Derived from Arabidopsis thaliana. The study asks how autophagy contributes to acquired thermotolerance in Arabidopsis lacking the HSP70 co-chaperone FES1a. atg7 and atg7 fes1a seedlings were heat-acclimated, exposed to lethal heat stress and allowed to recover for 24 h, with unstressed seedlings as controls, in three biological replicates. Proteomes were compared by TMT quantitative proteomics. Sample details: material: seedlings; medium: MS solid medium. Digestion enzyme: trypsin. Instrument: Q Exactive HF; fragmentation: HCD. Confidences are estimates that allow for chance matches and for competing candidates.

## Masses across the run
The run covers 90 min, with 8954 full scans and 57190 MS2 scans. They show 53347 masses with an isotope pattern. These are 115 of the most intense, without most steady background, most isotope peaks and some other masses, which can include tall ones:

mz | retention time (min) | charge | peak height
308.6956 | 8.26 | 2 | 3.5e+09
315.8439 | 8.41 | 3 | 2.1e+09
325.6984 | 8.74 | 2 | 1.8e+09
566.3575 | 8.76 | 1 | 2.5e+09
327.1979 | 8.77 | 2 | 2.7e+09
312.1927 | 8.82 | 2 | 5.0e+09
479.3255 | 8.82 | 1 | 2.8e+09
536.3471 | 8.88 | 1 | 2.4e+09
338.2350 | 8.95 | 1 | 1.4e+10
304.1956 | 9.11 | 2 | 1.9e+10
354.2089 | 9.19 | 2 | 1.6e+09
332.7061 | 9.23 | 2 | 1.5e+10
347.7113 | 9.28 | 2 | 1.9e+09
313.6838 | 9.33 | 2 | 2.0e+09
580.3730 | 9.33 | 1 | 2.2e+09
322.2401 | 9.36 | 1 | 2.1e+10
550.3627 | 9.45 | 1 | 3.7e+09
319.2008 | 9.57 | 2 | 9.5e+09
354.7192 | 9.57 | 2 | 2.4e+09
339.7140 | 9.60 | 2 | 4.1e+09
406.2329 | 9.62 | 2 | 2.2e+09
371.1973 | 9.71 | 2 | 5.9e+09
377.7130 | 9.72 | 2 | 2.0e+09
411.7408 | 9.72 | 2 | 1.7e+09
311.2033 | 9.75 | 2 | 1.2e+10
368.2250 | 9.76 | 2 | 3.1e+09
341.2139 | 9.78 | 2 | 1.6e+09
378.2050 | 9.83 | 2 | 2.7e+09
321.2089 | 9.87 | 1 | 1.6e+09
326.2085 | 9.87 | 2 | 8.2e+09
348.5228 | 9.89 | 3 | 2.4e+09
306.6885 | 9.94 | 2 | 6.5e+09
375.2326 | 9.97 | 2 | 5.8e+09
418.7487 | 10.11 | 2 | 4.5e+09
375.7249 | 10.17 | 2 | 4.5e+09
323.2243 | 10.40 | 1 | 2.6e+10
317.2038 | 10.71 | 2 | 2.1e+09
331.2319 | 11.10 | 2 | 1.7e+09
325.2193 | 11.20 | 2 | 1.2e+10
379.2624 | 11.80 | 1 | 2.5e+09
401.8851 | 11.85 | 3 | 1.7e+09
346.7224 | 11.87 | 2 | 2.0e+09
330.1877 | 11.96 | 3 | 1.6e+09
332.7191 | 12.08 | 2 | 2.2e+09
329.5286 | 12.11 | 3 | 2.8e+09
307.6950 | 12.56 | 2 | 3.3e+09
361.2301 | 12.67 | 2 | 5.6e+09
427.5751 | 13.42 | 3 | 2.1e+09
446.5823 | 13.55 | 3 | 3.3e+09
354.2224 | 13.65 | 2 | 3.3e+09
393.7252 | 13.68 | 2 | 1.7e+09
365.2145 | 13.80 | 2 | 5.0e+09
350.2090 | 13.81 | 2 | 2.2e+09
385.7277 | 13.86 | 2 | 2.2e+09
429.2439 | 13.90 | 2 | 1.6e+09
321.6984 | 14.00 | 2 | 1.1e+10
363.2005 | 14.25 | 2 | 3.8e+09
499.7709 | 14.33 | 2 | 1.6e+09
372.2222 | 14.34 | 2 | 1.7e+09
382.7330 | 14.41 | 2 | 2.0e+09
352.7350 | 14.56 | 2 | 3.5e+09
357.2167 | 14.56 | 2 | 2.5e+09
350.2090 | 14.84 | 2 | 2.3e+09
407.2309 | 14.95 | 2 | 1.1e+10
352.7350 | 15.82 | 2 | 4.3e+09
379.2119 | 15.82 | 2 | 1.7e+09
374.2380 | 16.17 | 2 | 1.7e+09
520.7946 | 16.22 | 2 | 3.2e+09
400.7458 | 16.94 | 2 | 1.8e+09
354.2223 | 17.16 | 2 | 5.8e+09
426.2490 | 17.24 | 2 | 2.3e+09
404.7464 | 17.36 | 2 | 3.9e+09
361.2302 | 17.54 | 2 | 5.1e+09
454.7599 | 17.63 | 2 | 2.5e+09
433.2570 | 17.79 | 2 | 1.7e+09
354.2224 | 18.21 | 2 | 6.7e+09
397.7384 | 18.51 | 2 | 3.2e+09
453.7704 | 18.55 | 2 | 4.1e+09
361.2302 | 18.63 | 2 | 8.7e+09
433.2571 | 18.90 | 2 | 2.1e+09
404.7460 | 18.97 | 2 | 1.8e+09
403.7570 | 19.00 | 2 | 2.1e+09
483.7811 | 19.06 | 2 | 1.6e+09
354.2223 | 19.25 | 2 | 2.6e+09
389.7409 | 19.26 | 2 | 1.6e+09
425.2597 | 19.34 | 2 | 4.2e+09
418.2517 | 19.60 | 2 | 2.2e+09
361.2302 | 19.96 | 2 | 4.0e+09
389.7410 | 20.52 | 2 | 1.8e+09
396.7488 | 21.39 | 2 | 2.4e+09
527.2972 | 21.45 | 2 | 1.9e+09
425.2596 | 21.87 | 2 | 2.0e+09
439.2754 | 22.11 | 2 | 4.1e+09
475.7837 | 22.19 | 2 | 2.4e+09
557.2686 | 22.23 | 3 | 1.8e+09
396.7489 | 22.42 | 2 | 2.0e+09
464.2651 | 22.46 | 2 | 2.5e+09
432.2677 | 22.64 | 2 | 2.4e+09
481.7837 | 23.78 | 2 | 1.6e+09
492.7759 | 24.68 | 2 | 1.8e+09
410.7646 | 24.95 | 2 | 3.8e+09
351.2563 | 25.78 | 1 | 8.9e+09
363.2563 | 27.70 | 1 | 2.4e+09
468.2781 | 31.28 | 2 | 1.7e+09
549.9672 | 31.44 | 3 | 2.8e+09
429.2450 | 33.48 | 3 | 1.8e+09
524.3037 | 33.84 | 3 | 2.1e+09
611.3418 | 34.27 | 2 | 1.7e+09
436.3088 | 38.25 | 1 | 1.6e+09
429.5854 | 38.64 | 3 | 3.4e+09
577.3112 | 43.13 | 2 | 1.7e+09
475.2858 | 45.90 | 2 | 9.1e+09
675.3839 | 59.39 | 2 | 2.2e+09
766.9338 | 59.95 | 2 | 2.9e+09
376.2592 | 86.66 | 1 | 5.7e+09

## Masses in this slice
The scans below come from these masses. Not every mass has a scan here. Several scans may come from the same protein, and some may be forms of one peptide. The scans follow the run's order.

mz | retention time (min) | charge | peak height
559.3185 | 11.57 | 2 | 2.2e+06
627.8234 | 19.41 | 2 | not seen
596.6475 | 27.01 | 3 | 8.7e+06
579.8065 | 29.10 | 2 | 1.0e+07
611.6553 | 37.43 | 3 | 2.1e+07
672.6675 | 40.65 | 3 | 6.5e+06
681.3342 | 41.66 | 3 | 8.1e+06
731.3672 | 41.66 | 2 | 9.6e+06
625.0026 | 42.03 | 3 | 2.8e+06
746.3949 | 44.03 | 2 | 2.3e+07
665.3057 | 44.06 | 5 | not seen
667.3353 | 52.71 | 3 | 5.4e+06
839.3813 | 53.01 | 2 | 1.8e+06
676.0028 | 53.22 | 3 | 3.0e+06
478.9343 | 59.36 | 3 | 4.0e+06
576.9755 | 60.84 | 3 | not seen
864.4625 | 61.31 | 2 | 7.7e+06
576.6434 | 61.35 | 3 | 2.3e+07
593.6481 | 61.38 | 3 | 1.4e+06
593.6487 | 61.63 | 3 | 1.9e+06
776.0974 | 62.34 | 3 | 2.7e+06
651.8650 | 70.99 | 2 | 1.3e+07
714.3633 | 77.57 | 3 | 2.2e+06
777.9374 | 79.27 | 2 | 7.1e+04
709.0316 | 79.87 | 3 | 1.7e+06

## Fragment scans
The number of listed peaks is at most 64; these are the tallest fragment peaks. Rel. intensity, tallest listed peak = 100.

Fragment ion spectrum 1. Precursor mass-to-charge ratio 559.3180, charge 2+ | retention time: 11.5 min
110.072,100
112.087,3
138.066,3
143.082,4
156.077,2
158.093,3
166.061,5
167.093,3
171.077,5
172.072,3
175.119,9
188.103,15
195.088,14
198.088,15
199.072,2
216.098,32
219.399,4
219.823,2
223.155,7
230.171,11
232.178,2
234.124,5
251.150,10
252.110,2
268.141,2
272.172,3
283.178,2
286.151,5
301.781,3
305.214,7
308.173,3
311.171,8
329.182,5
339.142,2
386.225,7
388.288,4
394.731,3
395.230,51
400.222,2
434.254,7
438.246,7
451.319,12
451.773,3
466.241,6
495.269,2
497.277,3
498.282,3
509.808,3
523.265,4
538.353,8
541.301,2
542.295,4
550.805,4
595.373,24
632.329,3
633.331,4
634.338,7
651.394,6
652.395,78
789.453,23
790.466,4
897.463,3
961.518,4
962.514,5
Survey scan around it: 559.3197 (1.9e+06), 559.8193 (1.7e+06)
Best match: NTLHGGSK(+304.21)
How sure: confident, 99%
Runners-up: nothing close
Protein: Aldose 1-epimerase (T23J7.130, Q9STT3)
Assigned peaks: imm H at 110.072; int(HG-CO) at 167.093; a2 at 188.103; int(HG) at 195.088; b2-H2O at 198.088; b2-NH3 at 199.072; b2 at 216.098; int(LH-CO) at 223.155; int(LH) at 251.150; int(HGG) at 252.110; whole tag at 305.214; int(LHG) at 308.173; b3-H2O at 311.171; b3 at 329.182; int(HGGS) at 339.142; y5-H2O^2+ at 386.225; y5^2+ at 395.230; a4 at 438.246; y1 at 451.319; y6^2+ at 451.773; b4 at 466.241; a5 at 495.269; b5 at 523.265; y2 at 538.353; parent-NH3^2+ at 550.805; y3 at 595.373; y4 at 652.395; y5 at 789.453

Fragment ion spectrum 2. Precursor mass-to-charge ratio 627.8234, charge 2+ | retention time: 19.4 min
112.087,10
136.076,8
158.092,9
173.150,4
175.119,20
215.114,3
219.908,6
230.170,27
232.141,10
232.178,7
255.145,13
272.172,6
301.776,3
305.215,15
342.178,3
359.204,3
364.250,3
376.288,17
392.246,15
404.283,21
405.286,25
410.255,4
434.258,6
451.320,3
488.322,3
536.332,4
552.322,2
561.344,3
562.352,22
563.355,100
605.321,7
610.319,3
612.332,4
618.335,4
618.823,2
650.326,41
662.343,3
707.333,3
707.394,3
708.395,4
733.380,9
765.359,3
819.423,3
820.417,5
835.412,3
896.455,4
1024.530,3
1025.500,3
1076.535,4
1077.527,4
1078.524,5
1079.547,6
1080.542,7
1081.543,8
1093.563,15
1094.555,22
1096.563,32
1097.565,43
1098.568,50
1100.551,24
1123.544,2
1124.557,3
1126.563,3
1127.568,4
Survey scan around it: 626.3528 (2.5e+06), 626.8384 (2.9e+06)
Best match: (+304.21)-GQDGAYSPR
How sure: confident, 99%
Runners-up: nothing close
Protein: Polyribonucleotide nucleotidyltransferase 2, mitochondrial (PNP2, Q9S7G6)
Assigned peaks: imm R-NH3 at 112.087; imm Y at 136.076; y1-NH3 at 158.092; y1 at 175.119; y2-NH3 at 255.145; y2 at 272.172; whole tag at 305.215; y3-NH3 at 342.178; y3 at 359.204; b3 at 605.321; parent-H2O^2+ at 618.823; y6 at 650.326; b4 at 662.343; b5 at 733.380; y7 at 765.359

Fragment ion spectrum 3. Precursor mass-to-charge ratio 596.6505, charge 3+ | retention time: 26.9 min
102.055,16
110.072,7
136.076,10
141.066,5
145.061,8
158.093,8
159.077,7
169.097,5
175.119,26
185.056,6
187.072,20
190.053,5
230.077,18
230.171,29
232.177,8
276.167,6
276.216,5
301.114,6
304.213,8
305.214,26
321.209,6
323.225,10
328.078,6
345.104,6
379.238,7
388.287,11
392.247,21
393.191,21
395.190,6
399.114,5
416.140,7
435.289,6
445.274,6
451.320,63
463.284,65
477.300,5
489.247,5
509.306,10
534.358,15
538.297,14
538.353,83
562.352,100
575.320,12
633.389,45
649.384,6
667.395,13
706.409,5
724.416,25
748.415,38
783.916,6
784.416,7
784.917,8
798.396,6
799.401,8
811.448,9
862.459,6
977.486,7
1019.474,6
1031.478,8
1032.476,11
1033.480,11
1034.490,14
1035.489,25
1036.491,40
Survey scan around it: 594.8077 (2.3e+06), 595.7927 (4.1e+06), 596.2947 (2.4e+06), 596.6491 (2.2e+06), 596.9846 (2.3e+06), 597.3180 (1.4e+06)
Best match: (+304.21)-SAVADNDSGESK(+304.21)
How sure: probable, 90%
Runners-up: nothing close
Protein: Probable prolyl 4-hydroxylase 4 (P4H4, Q8LAN3)
Assigned peaks: imm E at 102.055; int(SG) at 145.061; int(AD-CO) at 159.077; int(AD) at 187.072; int(DN) at 230.077; int(ADN) at 301.114; whole tag at 305.214; int(DND) at 345.104; b1 at 392.247; int(ADND) at 416.140; a2 at 435.289; b2-H2O at 445.274; y1 at 451.320; b2 at 463.284; a3 at 534.358; y2 at 538.353; b3 at 562.352; b4 at 633.389; y3-H2O at 649.384; y3 at 667.395; y4-H2O at 706.409; y4 at 724.416; b5 at 748.415; y5 at 811.448; b6 at 862.459; b7 at 977.486

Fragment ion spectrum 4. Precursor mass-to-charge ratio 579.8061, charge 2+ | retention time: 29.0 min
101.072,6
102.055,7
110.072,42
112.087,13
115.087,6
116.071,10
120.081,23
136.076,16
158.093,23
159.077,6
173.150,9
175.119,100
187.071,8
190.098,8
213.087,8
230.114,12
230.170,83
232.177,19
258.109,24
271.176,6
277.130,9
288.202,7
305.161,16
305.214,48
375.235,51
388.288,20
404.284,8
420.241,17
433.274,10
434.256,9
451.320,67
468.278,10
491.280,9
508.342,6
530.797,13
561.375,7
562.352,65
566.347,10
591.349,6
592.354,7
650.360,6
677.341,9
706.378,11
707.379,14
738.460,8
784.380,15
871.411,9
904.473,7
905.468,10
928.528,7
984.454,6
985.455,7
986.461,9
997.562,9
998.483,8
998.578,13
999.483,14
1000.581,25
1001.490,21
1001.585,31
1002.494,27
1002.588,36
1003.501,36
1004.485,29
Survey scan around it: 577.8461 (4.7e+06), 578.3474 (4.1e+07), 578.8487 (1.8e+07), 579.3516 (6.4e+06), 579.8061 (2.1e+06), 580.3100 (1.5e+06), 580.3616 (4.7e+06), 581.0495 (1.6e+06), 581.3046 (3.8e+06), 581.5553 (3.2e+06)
Best match: (+304.21)-YSNDSLR
How sure: probable, 95%
Runners-up: nothing close
Protein: Polyribonucleotide nucleotidyltransferase 2, mitochondrial (PNP2, Q9S7G6)
Assigned peaks: imm R-NH3 at 112.087; imm Y at 136.076; y1-NH3 at 158.093; y1 at 175.119; y2-NH3 at 271.176; y2 at 288.202; whole tag at 305.214; y3 at 375.235; b1 at 468.278; b4 at 784.380; b5 at 871.411

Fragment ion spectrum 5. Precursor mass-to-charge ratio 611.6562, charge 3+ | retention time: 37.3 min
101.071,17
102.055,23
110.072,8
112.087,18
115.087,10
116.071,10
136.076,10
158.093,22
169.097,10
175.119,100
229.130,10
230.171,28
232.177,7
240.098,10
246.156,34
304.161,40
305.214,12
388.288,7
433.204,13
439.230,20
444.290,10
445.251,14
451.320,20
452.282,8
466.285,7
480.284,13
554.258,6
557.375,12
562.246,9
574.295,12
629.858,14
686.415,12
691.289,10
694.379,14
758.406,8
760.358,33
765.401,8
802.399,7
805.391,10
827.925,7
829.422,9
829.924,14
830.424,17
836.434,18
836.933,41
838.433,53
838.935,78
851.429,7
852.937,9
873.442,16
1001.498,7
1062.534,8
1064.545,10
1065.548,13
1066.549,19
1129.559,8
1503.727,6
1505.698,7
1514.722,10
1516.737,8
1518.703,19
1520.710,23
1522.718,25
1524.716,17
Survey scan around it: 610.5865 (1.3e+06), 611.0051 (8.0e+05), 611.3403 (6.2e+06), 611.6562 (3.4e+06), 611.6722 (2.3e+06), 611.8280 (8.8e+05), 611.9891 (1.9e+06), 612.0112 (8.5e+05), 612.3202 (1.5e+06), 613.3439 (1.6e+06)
Best match: (+304.21)-FEK(+304.21)EEEEER
How sure: confident, 99%
Runners-up: nothing close
Protein: Abscisic acid receptor PYL1 (PYL1, Q8VZS8)
Assigned peaks: imm E at 102.055; imm R-NH3 at 112.087; y1-NH3 at 158.093; y1 at 175.119; y2 at 304.161; whole tag at 305.214; y3 at 433.204; b1 at 452.282; y4 at 562.246; y5 at 691.289; b7^2+ at 765.401; b8^2+ at 829.924; b8^2+ iso1 at 830.424

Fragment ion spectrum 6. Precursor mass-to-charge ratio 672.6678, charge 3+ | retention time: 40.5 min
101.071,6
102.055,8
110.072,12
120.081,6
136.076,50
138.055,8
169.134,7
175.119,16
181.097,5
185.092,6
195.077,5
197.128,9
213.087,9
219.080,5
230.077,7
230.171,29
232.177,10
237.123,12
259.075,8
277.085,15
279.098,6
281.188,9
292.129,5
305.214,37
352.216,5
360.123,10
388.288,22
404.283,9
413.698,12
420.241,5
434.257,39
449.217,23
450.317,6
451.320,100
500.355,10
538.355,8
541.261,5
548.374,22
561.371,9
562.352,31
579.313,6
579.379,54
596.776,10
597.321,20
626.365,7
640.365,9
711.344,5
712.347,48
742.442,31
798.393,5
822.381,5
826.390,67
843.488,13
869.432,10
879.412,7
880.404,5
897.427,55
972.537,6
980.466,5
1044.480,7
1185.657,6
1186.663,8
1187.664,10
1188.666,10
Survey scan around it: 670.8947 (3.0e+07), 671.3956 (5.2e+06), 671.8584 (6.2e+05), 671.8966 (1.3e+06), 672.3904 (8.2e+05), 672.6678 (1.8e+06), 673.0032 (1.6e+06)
Best match: (+304.21)-EYDNAM(+15.99)ETYQK(+304.21)
How sure: confident, 99%
Runners-up: nothing close
Protein: Hsp70-Hsp90 organizing protein 2 (HOP2, Q5XEP2)
Assigned peaks: imm Q at 101.071; imm E at 102.055; imm Y at 136.076; int(AM(+15.99)) at 219.080; int(DN) at 230.077; int(M(+15.99)E-H2O) at 259.075; int(M(+15.99)E) at 277.085; int(YD) at 279.098; int(YQ) at 292.129; whole tag at 305.214; b1 at 434.257; y1 at 451.320; y2-H2O at 561.371; y2-NH3 at 562.352; b2-H2O at 579.313; y2 at 579.379; b2 at 597.321; b3 at 712.347; y3 at 742.442; a4 at 798.393; b4 at 826.390; y4 at 843.488; a5 at 869.432; b5-H2O at 879.412; b5-NH3 at 880.404; b5 at 897.427; y5 at 972.537; b6-CH4SO at 980.466

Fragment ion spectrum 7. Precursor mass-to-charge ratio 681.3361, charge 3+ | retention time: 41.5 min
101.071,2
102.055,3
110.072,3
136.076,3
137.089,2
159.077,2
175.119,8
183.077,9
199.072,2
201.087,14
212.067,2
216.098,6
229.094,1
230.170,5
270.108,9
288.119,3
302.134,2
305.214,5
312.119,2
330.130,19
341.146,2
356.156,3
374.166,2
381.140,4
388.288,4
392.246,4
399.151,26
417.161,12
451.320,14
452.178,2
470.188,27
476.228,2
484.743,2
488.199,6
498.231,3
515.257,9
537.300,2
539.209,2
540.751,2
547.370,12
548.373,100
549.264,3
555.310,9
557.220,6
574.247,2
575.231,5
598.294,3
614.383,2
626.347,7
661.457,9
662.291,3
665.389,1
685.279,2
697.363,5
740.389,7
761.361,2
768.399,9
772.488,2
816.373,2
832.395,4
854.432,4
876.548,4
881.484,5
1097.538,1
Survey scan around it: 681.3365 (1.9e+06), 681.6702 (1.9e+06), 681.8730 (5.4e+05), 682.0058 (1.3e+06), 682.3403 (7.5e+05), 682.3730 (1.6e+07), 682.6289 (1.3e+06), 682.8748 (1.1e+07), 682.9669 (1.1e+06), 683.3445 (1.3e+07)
Best match: (+304.21)-SYANNNELAVM(+15.99)PQDR
How sure: confident, 99%
Runners-up: nothing close
Protein: PsbP domain-containing protein 1, chloroplastic (PPD1, O23403)
Assigned peaks: imm Q at 101.071; imm E at 102.055; imm Y at 136.076; y1 at 175.119; whole tag at 305.214; b1 at 392.246; y4-NH3 at 498.231; y4 at 515.257; b2-H2O at 537.300; b2 at 555.310; y5-CH4SO at 598.294; b3 at 626.347; y5 at 662.291; y6-CH4SO at 697.363; b4 at 740.389; y6 at 761.361; y7-CH4SO at 768.399; y7 at 832.395; b5 at 854.432; y8-CH4SO at 881.484

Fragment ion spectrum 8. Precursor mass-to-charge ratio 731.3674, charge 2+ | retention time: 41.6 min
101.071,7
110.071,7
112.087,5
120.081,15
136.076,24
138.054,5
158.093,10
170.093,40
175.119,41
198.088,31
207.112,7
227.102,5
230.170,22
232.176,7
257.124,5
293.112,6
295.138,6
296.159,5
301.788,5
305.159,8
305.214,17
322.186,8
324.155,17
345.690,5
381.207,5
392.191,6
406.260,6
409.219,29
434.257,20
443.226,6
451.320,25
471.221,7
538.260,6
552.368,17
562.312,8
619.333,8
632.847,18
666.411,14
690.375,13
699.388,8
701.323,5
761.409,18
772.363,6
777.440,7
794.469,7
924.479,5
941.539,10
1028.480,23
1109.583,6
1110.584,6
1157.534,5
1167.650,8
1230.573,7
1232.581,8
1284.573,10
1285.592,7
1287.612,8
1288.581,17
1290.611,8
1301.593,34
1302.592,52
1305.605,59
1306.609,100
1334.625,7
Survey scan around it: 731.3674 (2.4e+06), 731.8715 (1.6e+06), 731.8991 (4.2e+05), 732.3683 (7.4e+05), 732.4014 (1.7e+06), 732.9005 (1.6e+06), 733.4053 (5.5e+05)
Best match: no reliable match

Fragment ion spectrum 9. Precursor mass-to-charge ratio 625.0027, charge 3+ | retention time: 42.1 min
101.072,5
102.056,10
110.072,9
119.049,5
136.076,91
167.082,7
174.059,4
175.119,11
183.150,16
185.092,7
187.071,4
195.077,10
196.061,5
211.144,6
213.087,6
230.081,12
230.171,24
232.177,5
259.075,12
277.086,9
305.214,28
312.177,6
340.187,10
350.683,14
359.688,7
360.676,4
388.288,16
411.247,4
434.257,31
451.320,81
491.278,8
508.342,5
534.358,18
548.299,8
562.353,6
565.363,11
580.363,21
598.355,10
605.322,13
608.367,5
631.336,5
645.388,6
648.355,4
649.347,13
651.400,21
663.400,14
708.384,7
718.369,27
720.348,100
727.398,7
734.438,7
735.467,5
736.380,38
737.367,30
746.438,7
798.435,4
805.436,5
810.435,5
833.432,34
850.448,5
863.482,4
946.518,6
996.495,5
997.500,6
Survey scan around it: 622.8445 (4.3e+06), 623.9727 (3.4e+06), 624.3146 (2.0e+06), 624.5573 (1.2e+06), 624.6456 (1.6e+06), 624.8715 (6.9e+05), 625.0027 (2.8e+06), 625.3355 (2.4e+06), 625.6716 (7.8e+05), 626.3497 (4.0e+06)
Best match: (+304.21)-EGGTSPIEM(+15.99)AEK(+304.21)
How sure: confident, 99%
Runners-up: nothing close
Protein: Adenylyl-sulfate kinase 1, chloroplastic (APK1, Q43295)
Assigned peaks: imm E at 102.056; whole tag at 305.214; int(PIE) at 340.187; b1 at 434.257; y1 at 451.320; b2 at 491.278; b3 at 548.299; y2-H2O at 562.353; y2 at 580.363; b4-H2O at 631.336; b4 at 649.347; y3 at 651.400; a5 at 708.384; b5-H2O at 718.369; y4-CH4SO at 734.438; b5 at 736.380; y4 at 798.435; a6 at 805.436; b6 at 833.432; y5-CH4SO at 863.482; b7 at 946.518

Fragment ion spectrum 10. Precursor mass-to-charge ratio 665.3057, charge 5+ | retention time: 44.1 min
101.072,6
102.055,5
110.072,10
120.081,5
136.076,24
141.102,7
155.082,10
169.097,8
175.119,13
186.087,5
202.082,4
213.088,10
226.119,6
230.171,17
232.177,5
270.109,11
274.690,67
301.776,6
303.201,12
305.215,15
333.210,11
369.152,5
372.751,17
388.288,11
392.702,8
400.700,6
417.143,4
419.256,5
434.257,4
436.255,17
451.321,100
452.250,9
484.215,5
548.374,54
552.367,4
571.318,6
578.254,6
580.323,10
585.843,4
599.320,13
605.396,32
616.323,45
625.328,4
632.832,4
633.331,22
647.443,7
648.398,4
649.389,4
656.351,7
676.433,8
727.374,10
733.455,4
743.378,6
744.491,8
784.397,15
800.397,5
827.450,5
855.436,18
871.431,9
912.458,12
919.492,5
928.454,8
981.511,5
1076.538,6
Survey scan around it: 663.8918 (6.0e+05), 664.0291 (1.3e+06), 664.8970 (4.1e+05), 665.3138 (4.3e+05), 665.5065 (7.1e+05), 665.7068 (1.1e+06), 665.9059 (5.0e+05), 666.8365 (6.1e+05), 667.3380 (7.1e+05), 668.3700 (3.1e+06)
Best match: (+304.21)-MYQGAGPDM(+15.99)GGAGGM(+15.99)DDDTPAGGSGGAGPK(+304.21)
How sure: probable, 90%
Runners-up: nothing close
Protein: Heat shock 70 kDa protein 4 (HSP70-4, Q9LHA8)
Assigned peaks: imm Q at 101.072; imm Y at 136.076; int(PA-CO) at 141.102; int(GP) at 155.082; int(PA) at 169.097; int(QG) at 186.087; int(GGS) at 202.082; int(PD) at 213.088; int(AGP) at 226.119; int(GPD) at 270.109; y2^2+ at 274.690; y3^2+ at 303.201; whole tag at 305.215; int(GPDM(+15.99)) at 417.143; b1 at 436.255; y1 at 451.321; y2 at 548.374; a2 at 571.318; y29^5+ at 578.254; y11^2+ at 580.323; b2 at 599.320; y3 at 605.396; y4 at 676.433; b3 at 727.374; y5 at 733.455; b4 at 784.397; b5 at 855.436; b6 at 912.458

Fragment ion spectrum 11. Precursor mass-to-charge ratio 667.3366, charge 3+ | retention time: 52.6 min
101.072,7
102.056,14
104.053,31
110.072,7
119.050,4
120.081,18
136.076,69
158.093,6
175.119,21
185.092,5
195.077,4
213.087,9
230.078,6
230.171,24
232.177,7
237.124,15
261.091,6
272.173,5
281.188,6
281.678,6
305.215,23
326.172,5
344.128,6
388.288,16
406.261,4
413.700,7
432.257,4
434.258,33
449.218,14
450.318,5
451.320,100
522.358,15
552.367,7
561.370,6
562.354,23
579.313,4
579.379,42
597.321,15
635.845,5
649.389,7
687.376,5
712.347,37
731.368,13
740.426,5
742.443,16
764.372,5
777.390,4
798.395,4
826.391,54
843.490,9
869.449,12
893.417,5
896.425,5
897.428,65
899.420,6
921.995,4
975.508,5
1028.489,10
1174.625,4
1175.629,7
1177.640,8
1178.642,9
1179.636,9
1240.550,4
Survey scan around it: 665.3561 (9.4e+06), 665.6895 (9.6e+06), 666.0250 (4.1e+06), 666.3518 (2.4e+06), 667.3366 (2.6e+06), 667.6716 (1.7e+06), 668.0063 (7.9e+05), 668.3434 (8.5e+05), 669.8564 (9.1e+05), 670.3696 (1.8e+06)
Relative to scan 6, this peptide measures about 15.99 Da lighter. Recurring here: that scan's b2, b3, b4, b5, y1, y2, y3 and y4.
Best match: (+304.21)-EYDNAMETYQK(+304.21)
How sure: confident, 99%
Runners-up: nothing close
Protein: Hsp70-Hsp90 organizing protein 2 (HOP2, Q5XEP2)
Assigned peaks: imm Q at 101.072; imm E at 102.056; imm M at 104.053; imm Y at 136.076; int(DN) at 230.078; int(ME) at 261.091; y2-NH3^2+ at 281.678; whole tag at 305.215; a1 at 406.261; b1 at 434.258; y1 at 451.320; y2-H2O at 561.370; y2-NH3 at 562.354; b2-H2O at 579.313; y2 at 579.379; b2 at 597.321; b3 at 712.347; y3 at 742.443; a4 at 798.395; b4 at 826.391; y4 at 843.490; b5 at 897.428; b8-H2O at 1240.550

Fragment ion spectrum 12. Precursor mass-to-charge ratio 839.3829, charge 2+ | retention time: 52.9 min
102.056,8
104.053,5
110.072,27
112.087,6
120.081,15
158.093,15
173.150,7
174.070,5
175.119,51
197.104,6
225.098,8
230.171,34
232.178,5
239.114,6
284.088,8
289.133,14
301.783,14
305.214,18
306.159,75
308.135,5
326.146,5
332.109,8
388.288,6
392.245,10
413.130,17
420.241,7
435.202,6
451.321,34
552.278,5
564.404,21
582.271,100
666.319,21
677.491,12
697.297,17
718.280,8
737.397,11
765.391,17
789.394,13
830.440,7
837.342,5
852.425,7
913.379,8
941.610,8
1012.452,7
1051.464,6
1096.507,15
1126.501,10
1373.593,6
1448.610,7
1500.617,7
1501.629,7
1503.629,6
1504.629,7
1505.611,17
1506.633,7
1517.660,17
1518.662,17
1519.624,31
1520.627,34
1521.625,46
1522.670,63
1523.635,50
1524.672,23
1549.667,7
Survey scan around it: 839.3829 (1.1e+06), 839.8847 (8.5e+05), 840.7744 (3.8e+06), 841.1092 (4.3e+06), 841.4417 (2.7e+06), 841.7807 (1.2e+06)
Best match: (+304.21)-SC(+57.02)NVSEDFEMR
How sure: confident, 99%
Runners-up: nothing close
Protein: Abscisic acid receptor PYL1 (PYL1, Q8VZS8)
Assigned peaks: imm E at 102.056; imm M at 104.053; imm R-NH3 at 112.087; imm F at 120.081; y1-NH3 at 158.093; y1 at 175.119; y2-NH3 at 289.133; whole tag at 305.214; y2 at 306.159; int(SED) at 332.109; b1 at 392.245; y3 at 435.202; b2 at 552.278; y4 at 582.271; b3 at 666.319; y5 at 697.297; a4 at 737.397; b4 at 765.391; b5 at 852.425; y7 at 913.379; y8 at 1012.452; b7 at 1096.507; y9 at 1126.501; b10 at 1503.629; b10 iso1 at 1504.629

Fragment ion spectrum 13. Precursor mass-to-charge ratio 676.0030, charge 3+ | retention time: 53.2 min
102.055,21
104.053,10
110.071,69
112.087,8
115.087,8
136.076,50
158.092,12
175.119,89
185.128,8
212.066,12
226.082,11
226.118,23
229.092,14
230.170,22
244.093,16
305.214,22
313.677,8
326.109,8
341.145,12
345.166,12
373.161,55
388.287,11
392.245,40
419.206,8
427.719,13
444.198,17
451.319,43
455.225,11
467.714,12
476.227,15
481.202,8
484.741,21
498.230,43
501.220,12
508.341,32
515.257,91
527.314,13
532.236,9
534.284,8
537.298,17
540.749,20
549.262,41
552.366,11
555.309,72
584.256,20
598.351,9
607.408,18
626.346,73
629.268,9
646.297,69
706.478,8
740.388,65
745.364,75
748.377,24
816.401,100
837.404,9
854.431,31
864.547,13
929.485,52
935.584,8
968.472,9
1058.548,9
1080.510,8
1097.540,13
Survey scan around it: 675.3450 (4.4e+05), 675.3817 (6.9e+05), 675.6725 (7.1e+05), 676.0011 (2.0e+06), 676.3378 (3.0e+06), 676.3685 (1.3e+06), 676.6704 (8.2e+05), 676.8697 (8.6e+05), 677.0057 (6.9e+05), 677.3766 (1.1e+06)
Compared with scan 7, the neutral mass is about 16.00 Da lighter. Shared peaks include that scan's b1, b2, b3, b4, b5, y1 and y4. Shifted by that mass: scan 7's y5 to 646.297, y6 to 745.364, y7 to 816.401.
Best match: (+304.21)-SYANNNELAVMPQDR
How sure: confident, 99%
Runners-up: nothing close
Protein: PsbP domain-containing protein 1, chloroplastic (PPD1, O23403)
Assigned peaks: imm E at 102.055; imm M at 104.053; imm R-NH3 at 112.087; imm Y at 136.076; y1-NH3 at 158.092; y1 at 175.119; int(LA) at 185.128; int(NE-H2O) at 226.082; int(PQ) at 226.118; int(NN) at 229.092; int(NE) at 244.093; whole tag at 305.214; int(PQD) at 341.145; b1 at 392.245; y4-NH3 at 498.230; y4 at 515.257; a2 at 527.314; b2-H2O at 537.298; b2 at 555.309; a3 at 598.351; b3 at 626.346; y5-NH3 at 629.268; y5 at 646.297; b4 at 740.388; y6 at 745.364; y7 at 816.401; b5-NH3 at 837.404; b5 at 854.431; y8 at 929.485; b6 at 968.472

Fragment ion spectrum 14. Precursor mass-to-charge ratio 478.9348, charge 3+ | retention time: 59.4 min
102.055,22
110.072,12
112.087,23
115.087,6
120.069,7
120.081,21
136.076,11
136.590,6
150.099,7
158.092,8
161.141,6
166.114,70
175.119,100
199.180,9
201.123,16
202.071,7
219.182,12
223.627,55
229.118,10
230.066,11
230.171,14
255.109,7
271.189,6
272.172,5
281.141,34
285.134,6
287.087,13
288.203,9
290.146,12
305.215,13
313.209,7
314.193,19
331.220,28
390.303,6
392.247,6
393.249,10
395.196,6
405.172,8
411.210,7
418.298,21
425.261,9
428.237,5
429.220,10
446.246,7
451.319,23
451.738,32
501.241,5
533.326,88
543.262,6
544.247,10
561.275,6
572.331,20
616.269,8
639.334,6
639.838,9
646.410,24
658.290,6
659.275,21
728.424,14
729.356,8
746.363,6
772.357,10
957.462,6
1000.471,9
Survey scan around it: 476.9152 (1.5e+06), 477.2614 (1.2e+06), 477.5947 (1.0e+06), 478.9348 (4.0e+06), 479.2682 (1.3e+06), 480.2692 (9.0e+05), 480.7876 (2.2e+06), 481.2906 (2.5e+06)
Best match: (+304.21)-LDLLDDDRR
How sure: confident, 99%
Runners-up: nothing close
Protein: Abscisic acid receptor PYL1 (PYL1, Q8VZS8)
Assigned peaks: imm R-NH3 at 112.087; y1-NH3 at 158.092; y2^2+ at 166.114; y1 at 175.119; int(DL-CO) at 201.123; y3^2+ at 223.627; int(DL) at 229.118; y4^2+ at 281.141; whole tag at 305.215; y2-H2O at 313.209; y2-NH3 at 314.193; y2 at 331.220; a1 at 390.303; y6^2+ at 395.196; b1 at 418.298; y3-H2O at 428.237; y3-NH3 at 429.220; y3 at 446.246; y7^2+ at 451.738; b2 at 533.326; y4-H2O at 543.262; y4-NH3 at 544.247; y4 at 561.275; b3 at 646.410; y5-H2O at 658.290; y5-NH3 at 659.275; y6-NH3 at 772.357; y8-NH3 at 1000.471

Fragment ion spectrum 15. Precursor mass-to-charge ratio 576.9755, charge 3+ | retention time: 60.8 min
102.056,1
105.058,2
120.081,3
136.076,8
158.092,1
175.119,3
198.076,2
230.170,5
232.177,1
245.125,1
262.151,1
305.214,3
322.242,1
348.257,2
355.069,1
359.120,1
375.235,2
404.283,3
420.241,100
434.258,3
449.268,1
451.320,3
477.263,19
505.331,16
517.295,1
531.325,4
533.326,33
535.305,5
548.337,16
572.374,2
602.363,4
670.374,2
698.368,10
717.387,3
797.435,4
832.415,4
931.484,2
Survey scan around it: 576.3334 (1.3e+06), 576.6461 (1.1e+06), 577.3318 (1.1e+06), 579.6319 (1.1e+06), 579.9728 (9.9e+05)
Best match: (+304.21)-ETYVVDDAGVLSR picked at isotope +1
How sure: confident, 99%
Runners-up: nothing close
Protein: UPF0603 protein At1g54780, chloroplastic (At1g54780, Q9ZVL6)
Assigned peaks: imm E at 102.056; imm Y at 136.076; y1-NH3 at 158.092; y1 at 175.119; y2-NH3 at 245.125; y2 at 262.151; whole tag at 305.214; int(DDAG) at 359.120; y3 at 375.235; b1 at 434.258; b2-H2O at 517.295; y5 at 531.325; b2 at 535.305; y6 at 602.363; a3 at 670.374; b3 at 698.368; y7 at 717.387; b4 at 797.435; y8 at 832.415; y9 at 931.484

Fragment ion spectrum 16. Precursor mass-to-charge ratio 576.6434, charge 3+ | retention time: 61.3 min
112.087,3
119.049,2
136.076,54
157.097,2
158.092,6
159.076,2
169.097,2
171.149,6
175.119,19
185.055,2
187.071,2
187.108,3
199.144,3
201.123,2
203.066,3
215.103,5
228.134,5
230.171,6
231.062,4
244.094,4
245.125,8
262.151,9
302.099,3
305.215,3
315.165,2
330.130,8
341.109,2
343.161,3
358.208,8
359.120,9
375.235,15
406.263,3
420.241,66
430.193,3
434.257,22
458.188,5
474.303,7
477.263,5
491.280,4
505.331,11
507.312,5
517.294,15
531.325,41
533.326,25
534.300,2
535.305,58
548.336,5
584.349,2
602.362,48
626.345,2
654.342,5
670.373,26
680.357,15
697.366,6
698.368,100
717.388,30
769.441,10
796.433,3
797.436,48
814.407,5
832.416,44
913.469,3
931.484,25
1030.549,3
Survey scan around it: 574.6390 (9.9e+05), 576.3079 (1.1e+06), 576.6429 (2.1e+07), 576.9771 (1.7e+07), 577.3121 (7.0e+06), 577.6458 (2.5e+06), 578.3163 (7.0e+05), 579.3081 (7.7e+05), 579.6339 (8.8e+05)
Best match: (+304.21)-ETYVVDDAGVLSR
How sure: confident, 99%
Runners-up: nothing close
Protein: UPF0603 protein At1g54780, chloroplastic (At1g54780, Q9ZVL6)
Assigned peaks: imm R-NH3 at 112.087; imm Y at 136.076; int(GV) at 157.097; y1-NH3 at 158.092; int(DA-CO) at 159.076; int(VV-CO) at 171.149; y1 at 175.119; int(DA) at 187.071; int(VD-CO) at 187.108; int(VV) at 199.144; int(LS) at 201.123; int(DD-CO) at 203.066; int(VD) at 215.103; int(AGV) at 228.134; int(DD) at 231.062; int(DAG) at 244.094; y2-NH3 at 245.125; y2 at 262.151; int(DDA) at 302.099; whole tag at 305.215; int(VDD) at 330.130; int(DAGV) at 343.161; y3-NH3 at 358.208; int(DDAG) at 359.120; y3 at 375.235; a1 at 406.263; b1 at 434.257; y4 at 474.303; a2 at 507.312; b2-H2O at 517.294; y5 at 531.325; b2 at 535.305; y6-H2O at 584.349; y6 at 602.362; a3 at 670.373; b3-H2O at 680.357; b3 at 698.368; y7 at 717.388; a4 at 769.441; b4 at 797.436; y8-H2O at 814.407; y8 at 832.416; y9-H2O at 913.469; y9 at 931.484; y10 at 1030.549

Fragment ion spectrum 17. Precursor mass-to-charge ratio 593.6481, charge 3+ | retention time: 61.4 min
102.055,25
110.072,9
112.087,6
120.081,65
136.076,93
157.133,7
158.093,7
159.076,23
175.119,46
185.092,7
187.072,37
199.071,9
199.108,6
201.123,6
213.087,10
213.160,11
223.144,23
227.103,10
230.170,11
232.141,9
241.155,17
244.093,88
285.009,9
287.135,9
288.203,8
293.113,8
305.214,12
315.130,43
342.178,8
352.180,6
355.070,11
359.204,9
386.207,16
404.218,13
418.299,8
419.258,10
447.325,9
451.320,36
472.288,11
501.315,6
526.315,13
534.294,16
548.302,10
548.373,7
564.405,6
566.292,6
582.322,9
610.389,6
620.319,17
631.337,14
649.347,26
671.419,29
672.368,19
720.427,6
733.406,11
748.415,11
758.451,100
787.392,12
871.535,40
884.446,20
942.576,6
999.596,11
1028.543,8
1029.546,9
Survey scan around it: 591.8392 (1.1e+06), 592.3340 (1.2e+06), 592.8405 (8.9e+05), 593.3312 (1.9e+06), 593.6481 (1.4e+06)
Best match: (+304.21)-GGETVFPDAEIPSR
How sure: confident, 99%
Runners-up: nothing close
Protein: Probable prolyl 4-hydroxylase 4 (P4H4, Q8LAN3)
Assigned peaks: imm E at 102.055; imm R-NH3 at 112.087; imm F at 120.081; y1-NH3 at 158.093; y1 at 175.119; whole tag at 305.214; y3-NH3 at 342.178; y3 at 359.204; b2 at 419.258; y4 at 472.288; b3 at 548.302; b4-H2O at 631.337; b4 at 649.347; y6 at 672.368; b5 at 748.415; y7 at 787.392; y8 at 884.446

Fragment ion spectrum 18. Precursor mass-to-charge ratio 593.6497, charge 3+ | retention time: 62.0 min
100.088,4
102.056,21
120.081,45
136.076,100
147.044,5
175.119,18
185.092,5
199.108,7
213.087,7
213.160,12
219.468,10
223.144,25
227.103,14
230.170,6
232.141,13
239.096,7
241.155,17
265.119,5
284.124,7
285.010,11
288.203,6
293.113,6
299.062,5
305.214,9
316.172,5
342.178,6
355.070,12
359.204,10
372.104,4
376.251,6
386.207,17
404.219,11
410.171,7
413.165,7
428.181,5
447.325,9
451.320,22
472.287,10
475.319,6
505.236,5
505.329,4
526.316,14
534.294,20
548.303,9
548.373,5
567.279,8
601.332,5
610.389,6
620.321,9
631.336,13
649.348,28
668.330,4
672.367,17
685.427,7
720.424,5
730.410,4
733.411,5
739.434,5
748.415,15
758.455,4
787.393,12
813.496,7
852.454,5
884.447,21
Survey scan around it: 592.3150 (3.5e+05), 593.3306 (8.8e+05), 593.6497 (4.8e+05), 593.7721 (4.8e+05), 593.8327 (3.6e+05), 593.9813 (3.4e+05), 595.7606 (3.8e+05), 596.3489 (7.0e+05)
The same precursor as scan 17. Recurring here: that scan's b4, b5, y1, y3, y4, y6, y7 and y8.
Best match: (+304.21)-GGETVFPDAEIPSR
How sure: probable, 90%
Runners-up: nothing close
Protein: Probable prolyl 4-hydroxylase 4 (P4H4, Q8LAN3)
Assigned peaks: imm E at 102.056; imm F at 120.081; y1 at 175.119; int(PDA) at 284.124; whole tag at 305.214; y3-NH3 at 342.178; y3 at 359.204; int(PDAE) at 413.165; y4 at 472.287; b3 at 548.303; y5 at 601.332; b4-H2O at 631.336; b4 at 649.348; y6 at 672.367; a5 at 720.424; b5-H2O at 730.410; b5 at 748.415; y7 at 787.393; y8 at 884.447

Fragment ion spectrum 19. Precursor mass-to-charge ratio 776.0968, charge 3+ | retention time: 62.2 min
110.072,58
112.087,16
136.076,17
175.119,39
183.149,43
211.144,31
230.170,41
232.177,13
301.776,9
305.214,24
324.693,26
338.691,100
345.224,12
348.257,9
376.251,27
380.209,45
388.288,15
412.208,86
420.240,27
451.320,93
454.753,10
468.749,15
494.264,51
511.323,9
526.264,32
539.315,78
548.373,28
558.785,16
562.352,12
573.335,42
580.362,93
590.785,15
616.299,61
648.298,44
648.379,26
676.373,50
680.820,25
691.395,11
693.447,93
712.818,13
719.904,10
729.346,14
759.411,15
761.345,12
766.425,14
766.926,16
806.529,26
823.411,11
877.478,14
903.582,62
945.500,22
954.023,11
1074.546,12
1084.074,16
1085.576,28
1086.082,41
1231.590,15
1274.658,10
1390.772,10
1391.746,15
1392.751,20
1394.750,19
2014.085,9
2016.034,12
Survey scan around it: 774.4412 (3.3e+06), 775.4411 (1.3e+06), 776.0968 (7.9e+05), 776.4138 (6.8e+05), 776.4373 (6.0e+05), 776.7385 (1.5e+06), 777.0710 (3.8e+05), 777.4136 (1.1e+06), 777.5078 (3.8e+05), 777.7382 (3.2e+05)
Best match: (+304.21)-DAK(+304.21)ETVEGISDVEAVR
How sure: probable, 90%
Runners-up: nothing close
Protein: Alpha-aminoadipic semialdehyde synthase (LKR/SDH, Q9SMZ4)
Assigned peaks: imm R-NH3 at 112.087; y1 at 175.119; whole tag at 305.214; y3 at 345.224; b1 at 420.240; y5 at 573.335; b7^2+ at 691.395; b8^2+ at 719.904; b11^2+ at 877.478; y9 at 945.500; y15^2+ at 954.023; y10 at 1074.546; y12 at 1274.658
Probably co-isolated: (+304.21)-AYHM(+15.99)IDEDEPLLEK(+304.21), 3+, precursor 776.41. Ions: y1 at 451.320; b2 at 539.315; y2 at 580.362; b3 at 676.373; y3 at 693.447; y4 at 806.529; b4 at 823.411; y5 at 903.582

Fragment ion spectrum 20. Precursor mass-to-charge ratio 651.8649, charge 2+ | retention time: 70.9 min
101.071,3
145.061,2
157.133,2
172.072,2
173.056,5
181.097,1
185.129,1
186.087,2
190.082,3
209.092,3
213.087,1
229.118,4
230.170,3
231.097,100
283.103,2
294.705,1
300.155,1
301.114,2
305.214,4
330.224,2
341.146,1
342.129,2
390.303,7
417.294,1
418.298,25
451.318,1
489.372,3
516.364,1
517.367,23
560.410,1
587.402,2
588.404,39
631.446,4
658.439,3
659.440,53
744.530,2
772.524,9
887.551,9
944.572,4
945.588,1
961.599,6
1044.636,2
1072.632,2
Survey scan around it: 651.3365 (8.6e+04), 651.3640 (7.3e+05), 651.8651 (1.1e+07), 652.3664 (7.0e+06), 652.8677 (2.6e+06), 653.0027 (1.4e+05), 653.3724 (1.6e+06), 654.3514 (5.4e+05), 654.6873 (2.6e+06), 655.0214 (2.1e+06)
Best match: (+304.21)-LVAAIDGQPD
How sure: confident, 99%
Runners-up: nothing close
Protein: UPF0603 protein At1g54780, chloroplastic (At1g54780, Q9ZVL6)
Assigned peaks: imm Q at 101.071; int(DG-CO) at 145.061; int(AI-CO) at 157.133; int(DG) at 173.056; int(AI) at 185.129; int(GQ) at 186.087; y2-H2O at 213.087; int(ID) at 229.118; y2 at 231.097; int(AID) at 300.155; int(DGQ) at 301.114; whole tag at 305.214; y3-H2O at 341.146; y3-NH3 at 342.129; a1 at 390.303; b1 at 418.298; a2 at 489.372; b2 at 517.367; a3 at 560.410; b3 at 588.404; a4 at 631.446; b4 at 659.440; a5 at 744.530; b5 at 772.524; b6 at 887.551; b7 at 944.572; a8 at 1044.636; b8 at 1072.632

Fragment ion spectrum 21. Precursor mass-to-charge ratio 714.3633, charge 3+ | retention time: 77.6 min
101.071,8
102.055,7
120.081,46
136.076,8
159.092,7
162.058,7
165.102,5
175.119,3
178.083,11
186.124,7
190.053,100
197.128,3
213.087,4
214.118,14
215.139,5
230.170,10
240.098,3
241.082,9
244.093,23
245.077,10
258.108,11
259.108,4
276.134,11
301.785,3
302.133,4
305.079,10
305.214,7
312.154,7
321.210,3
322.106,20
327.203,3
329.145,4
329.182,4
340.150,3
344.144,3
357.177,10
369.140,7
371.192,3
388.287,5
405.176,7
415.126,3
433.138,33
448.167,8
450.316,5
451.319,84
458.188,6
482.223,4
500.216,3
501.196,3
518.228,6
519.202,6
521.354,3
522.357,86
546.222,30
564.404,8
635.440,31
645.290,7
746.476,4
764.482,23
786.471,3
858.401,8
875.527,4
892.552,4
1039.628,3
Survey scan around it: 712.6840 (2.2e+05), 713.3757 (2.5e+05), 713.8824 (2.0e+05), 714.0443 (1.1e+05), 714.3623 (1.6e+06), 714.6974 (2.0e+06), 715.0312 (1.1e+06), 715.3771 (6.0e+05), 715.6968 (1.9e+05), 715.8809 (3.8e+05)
Best match: (+42.01)-M(+15.99)DQIVNVDEFQELAK(+304.21)
How sure: confident, 99%
Runners-up: nothing close
Protein: Peroxisomal (S)-2-hydroxyacid oxidase GLO4 (GLO4, Q9LJH5) (or a close relative)
Assigned peaks: imm Q at 101.071; imm E at 102.055; imm F at 120.081; a1 at 162.058; int(VN-CO) at 186.124; b1 at 190.053; int(VN) at 214.118; int(QE-H2O) at 240.098; b2-CH4SO at 241.082; int(DQ) at 244.093; int(DE) at 245.077; int(QE) at 258.108; int(FQ) at 276.134; b2 at 305.079; whole tag at 305.214; int(IVN) at 327.203; int(NVD) at 329.145; int(VDE) at 344.144; int(DQI) at 357.177; b3-CH4SO at 369.140; int(QEL) at 371.192; int(EFQ) at 405.176; b3-H2O at 415.126; b3 at 433.138; y1 at 451.319; int(NVDE) at 458.188; b4-CH4SO at 482.223; a4 at 518.228; y2 at 522.357; b4 at 546.222; y3 at 635.440; b5 at 645.290; y4-H2O at 746.476; y4 at 764.482; b7 at 858.401

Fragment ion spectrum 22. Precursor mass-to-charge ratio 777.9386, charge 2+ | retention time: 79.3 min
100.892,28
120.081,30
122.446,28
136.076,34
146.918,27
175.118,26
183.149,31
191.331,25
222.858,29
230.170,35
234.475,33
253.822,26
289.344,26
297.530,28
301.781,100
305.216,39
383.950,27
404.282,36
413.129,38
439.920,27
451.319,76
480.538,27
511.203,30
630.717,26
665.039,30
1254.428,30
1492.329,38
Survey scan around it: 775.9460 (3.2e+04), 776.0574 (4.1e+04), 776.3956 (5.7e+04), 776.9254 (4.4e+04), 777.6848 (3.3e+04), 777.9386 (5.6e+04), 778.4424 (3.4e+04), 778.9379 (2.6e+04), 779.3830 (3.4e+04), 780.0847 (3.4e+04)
Best match: no peptide assigned

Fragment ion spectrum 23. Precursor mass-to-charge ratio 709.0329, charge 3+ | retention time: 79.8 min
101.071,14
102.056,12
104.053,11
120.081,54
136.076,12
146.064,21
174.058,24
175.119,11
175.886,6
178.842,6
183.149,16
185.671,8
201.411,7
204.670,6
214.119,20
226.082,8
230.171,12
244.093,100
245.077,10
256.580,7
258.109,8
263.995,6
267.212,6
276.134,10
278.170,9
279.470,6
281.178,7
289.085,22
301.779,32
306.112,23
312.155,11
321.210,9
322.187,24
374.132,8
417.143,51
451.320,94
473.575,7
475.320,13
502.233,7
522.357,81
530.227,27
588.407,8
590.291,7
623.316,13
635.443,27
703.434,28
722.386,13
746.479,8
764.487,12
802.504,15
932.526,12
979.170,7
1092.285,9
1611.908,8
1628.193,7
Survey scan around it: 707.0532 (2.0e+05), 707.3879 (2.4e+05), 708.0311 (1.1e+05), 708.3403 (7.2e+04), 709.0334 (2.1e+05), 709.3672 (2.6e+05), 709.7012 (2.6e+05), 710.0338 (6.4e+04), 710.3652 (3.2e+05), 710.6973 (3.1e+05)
Compared with scan 21, this peptide measures about 15.99 Da lighter. Shared peaks include scan 21's y1, y2, y3 and y4. Moved by the same mass: scan 21's b1 to 174.058, b2 to 289.085, b3 to 417.143, b4 to 530.227.
Best match: (+42.01)-MDQIVNVDEFQELAK(+304.21)
How sure: confident, 99%
Runners-up: nothing close
Protein: Peroxisomal (S)-2-hydroxyacid oxidase GLO4 (GLO4, Q9LJH5) (or a close relative)
Assigned peaks: imm Q at 101.071; imm E at 102.056; imm M at 104.053; imm F at 120.081; a1 at 146.064; b1 at 174.058; int(VN) at 214.119; int(DQ) at 244.093; int(DE) at 245.077; int(QE) at 258.109; int(FQ) at 276.134; b2 at 289.085; b3 at 417.143; y1 at 451.320; a4 at 502.233; y2 at 522.357; b4 at 530.227; y3 at 635.443; y4-H2O at 746.479; y4 at 764.487

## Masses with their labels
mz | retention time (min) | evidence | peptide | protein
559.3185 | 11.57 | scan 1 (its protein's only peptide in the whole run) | NTLHGGSK(+304.21) | T23J7.130 (rests on one peptide)
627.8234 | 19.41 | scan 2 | (+304.21)-GQDGAYSPR | PNP2
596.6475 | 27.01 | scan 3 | (+304.21)-SAVADNDSGESK(+304.21) | P4H4
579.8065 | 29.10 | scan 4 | (+304.21)-YSNDSLR | PNP2
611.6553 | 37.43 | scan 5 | (+304.21)-FEK(+304.21)EEEEER | PYL1
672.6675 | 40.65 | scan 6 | (+304.21)-EYDNAM(+15.99)ETYQK(+304.21) | HOP2
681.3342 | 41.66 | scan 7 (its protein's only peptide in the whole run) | (+304.21)-SYANNNELAVM(+15.99)PQDR | PPD1 (rests on one peptide)
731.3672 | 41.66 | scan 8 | no label | -
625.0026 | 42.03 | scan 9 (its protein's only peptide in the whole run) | (+304.21)-EGGTSPIEM(+15.99)AEK(+304.21) | APK1 (rests on one peptide)
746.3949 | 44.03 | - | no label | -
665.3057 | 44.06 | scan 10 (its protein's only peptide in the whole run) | (+304.21)-MYQGAGPDM(+15.99)GGAGGM(+15.99)DDDTPAGGSGGAGPK(+304.21) | HSP70-4 (rests on one peptide)
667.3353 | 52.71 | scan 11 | (+304.21)-EYDNAMETYQK(+304.21) | HOP2
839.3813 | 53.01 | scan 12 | (+304.21)-SC(+57.02)NVSEDFEMR | PYL1
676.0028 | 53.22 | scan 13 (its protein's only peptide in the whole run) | (+304.21)-SYANNNELAVMPQDR | PPD1 (rests on one peptide)
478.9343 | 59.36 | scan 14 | (+304.21)-LDLLDDDRR | PYL1
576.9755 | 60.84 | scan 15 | (+304.21)-ETYVVDDAGVLSR picked at isotope +1 | At1g54780
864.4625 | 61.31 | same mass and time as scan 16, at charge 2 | (+304.21)-ETYVVDDAGVLSR | At1g54780
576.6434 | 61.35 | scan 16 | (+304.21)-ETYVVDDAGVLSR | At1g54780
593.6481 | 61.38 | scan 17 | (+304.21)-GGETVFPDAEIPSR | P4H4
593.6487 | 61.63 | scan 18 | (+304.21)-GGETVFPDAEIPSR | P4H4
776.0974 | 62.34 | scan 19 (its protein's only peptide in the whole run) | (+304.21)-DAK(+304.21)ETVEGISDVEAVR | LKR/SDH (rests on one peptide)
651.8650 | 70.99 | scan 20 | (+304.21)-LVAAIDGQPD | At1g54780
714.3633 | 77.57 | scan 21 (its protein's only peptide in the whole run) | (+42.01)-M(+15.99)DQIVNVDEFQELAK(+304.21) | GLO4 (or a close relative) (rests on one peptide)
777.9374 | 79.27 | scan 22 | no label | -
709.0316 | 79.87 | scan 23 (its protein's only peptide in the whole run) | (+42.01)-MDQIVNVDEFQELAK(+304.21) | GLO4 (or a close relative) (rests on one peptide)

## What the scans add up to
- Scans 2 and 4: 2 peptides of Polyribonucleotide nucleotidyltransferase 2, mitochondrial (PNP2, Q9S7G6). These scans cover residues 602-610 and 616-622 of its 991 residues.
- Scans 3, 17 and 18: 2 peptides of Probable prolyl 4-hydroxylase 4 (P4H4, Q8LAN3). These scans cover residues 72-83 and 168-181 of its 298 residues.
- Scans 5, 12 and 14: 3 peptides of Abscisic acid receptor PYL1 (PYL1, Q8VZS8). These scans cover residues 91-101, 123-131 and 156-164 of its 221 residues.
- Scans 15, 16 and 20: 2 peptides of UPF0603 protein At1g54780, chloroplastic (At1g54780, Q9ZVL6). These scans cover residues 97-109 and 222-231 of its 285 residues.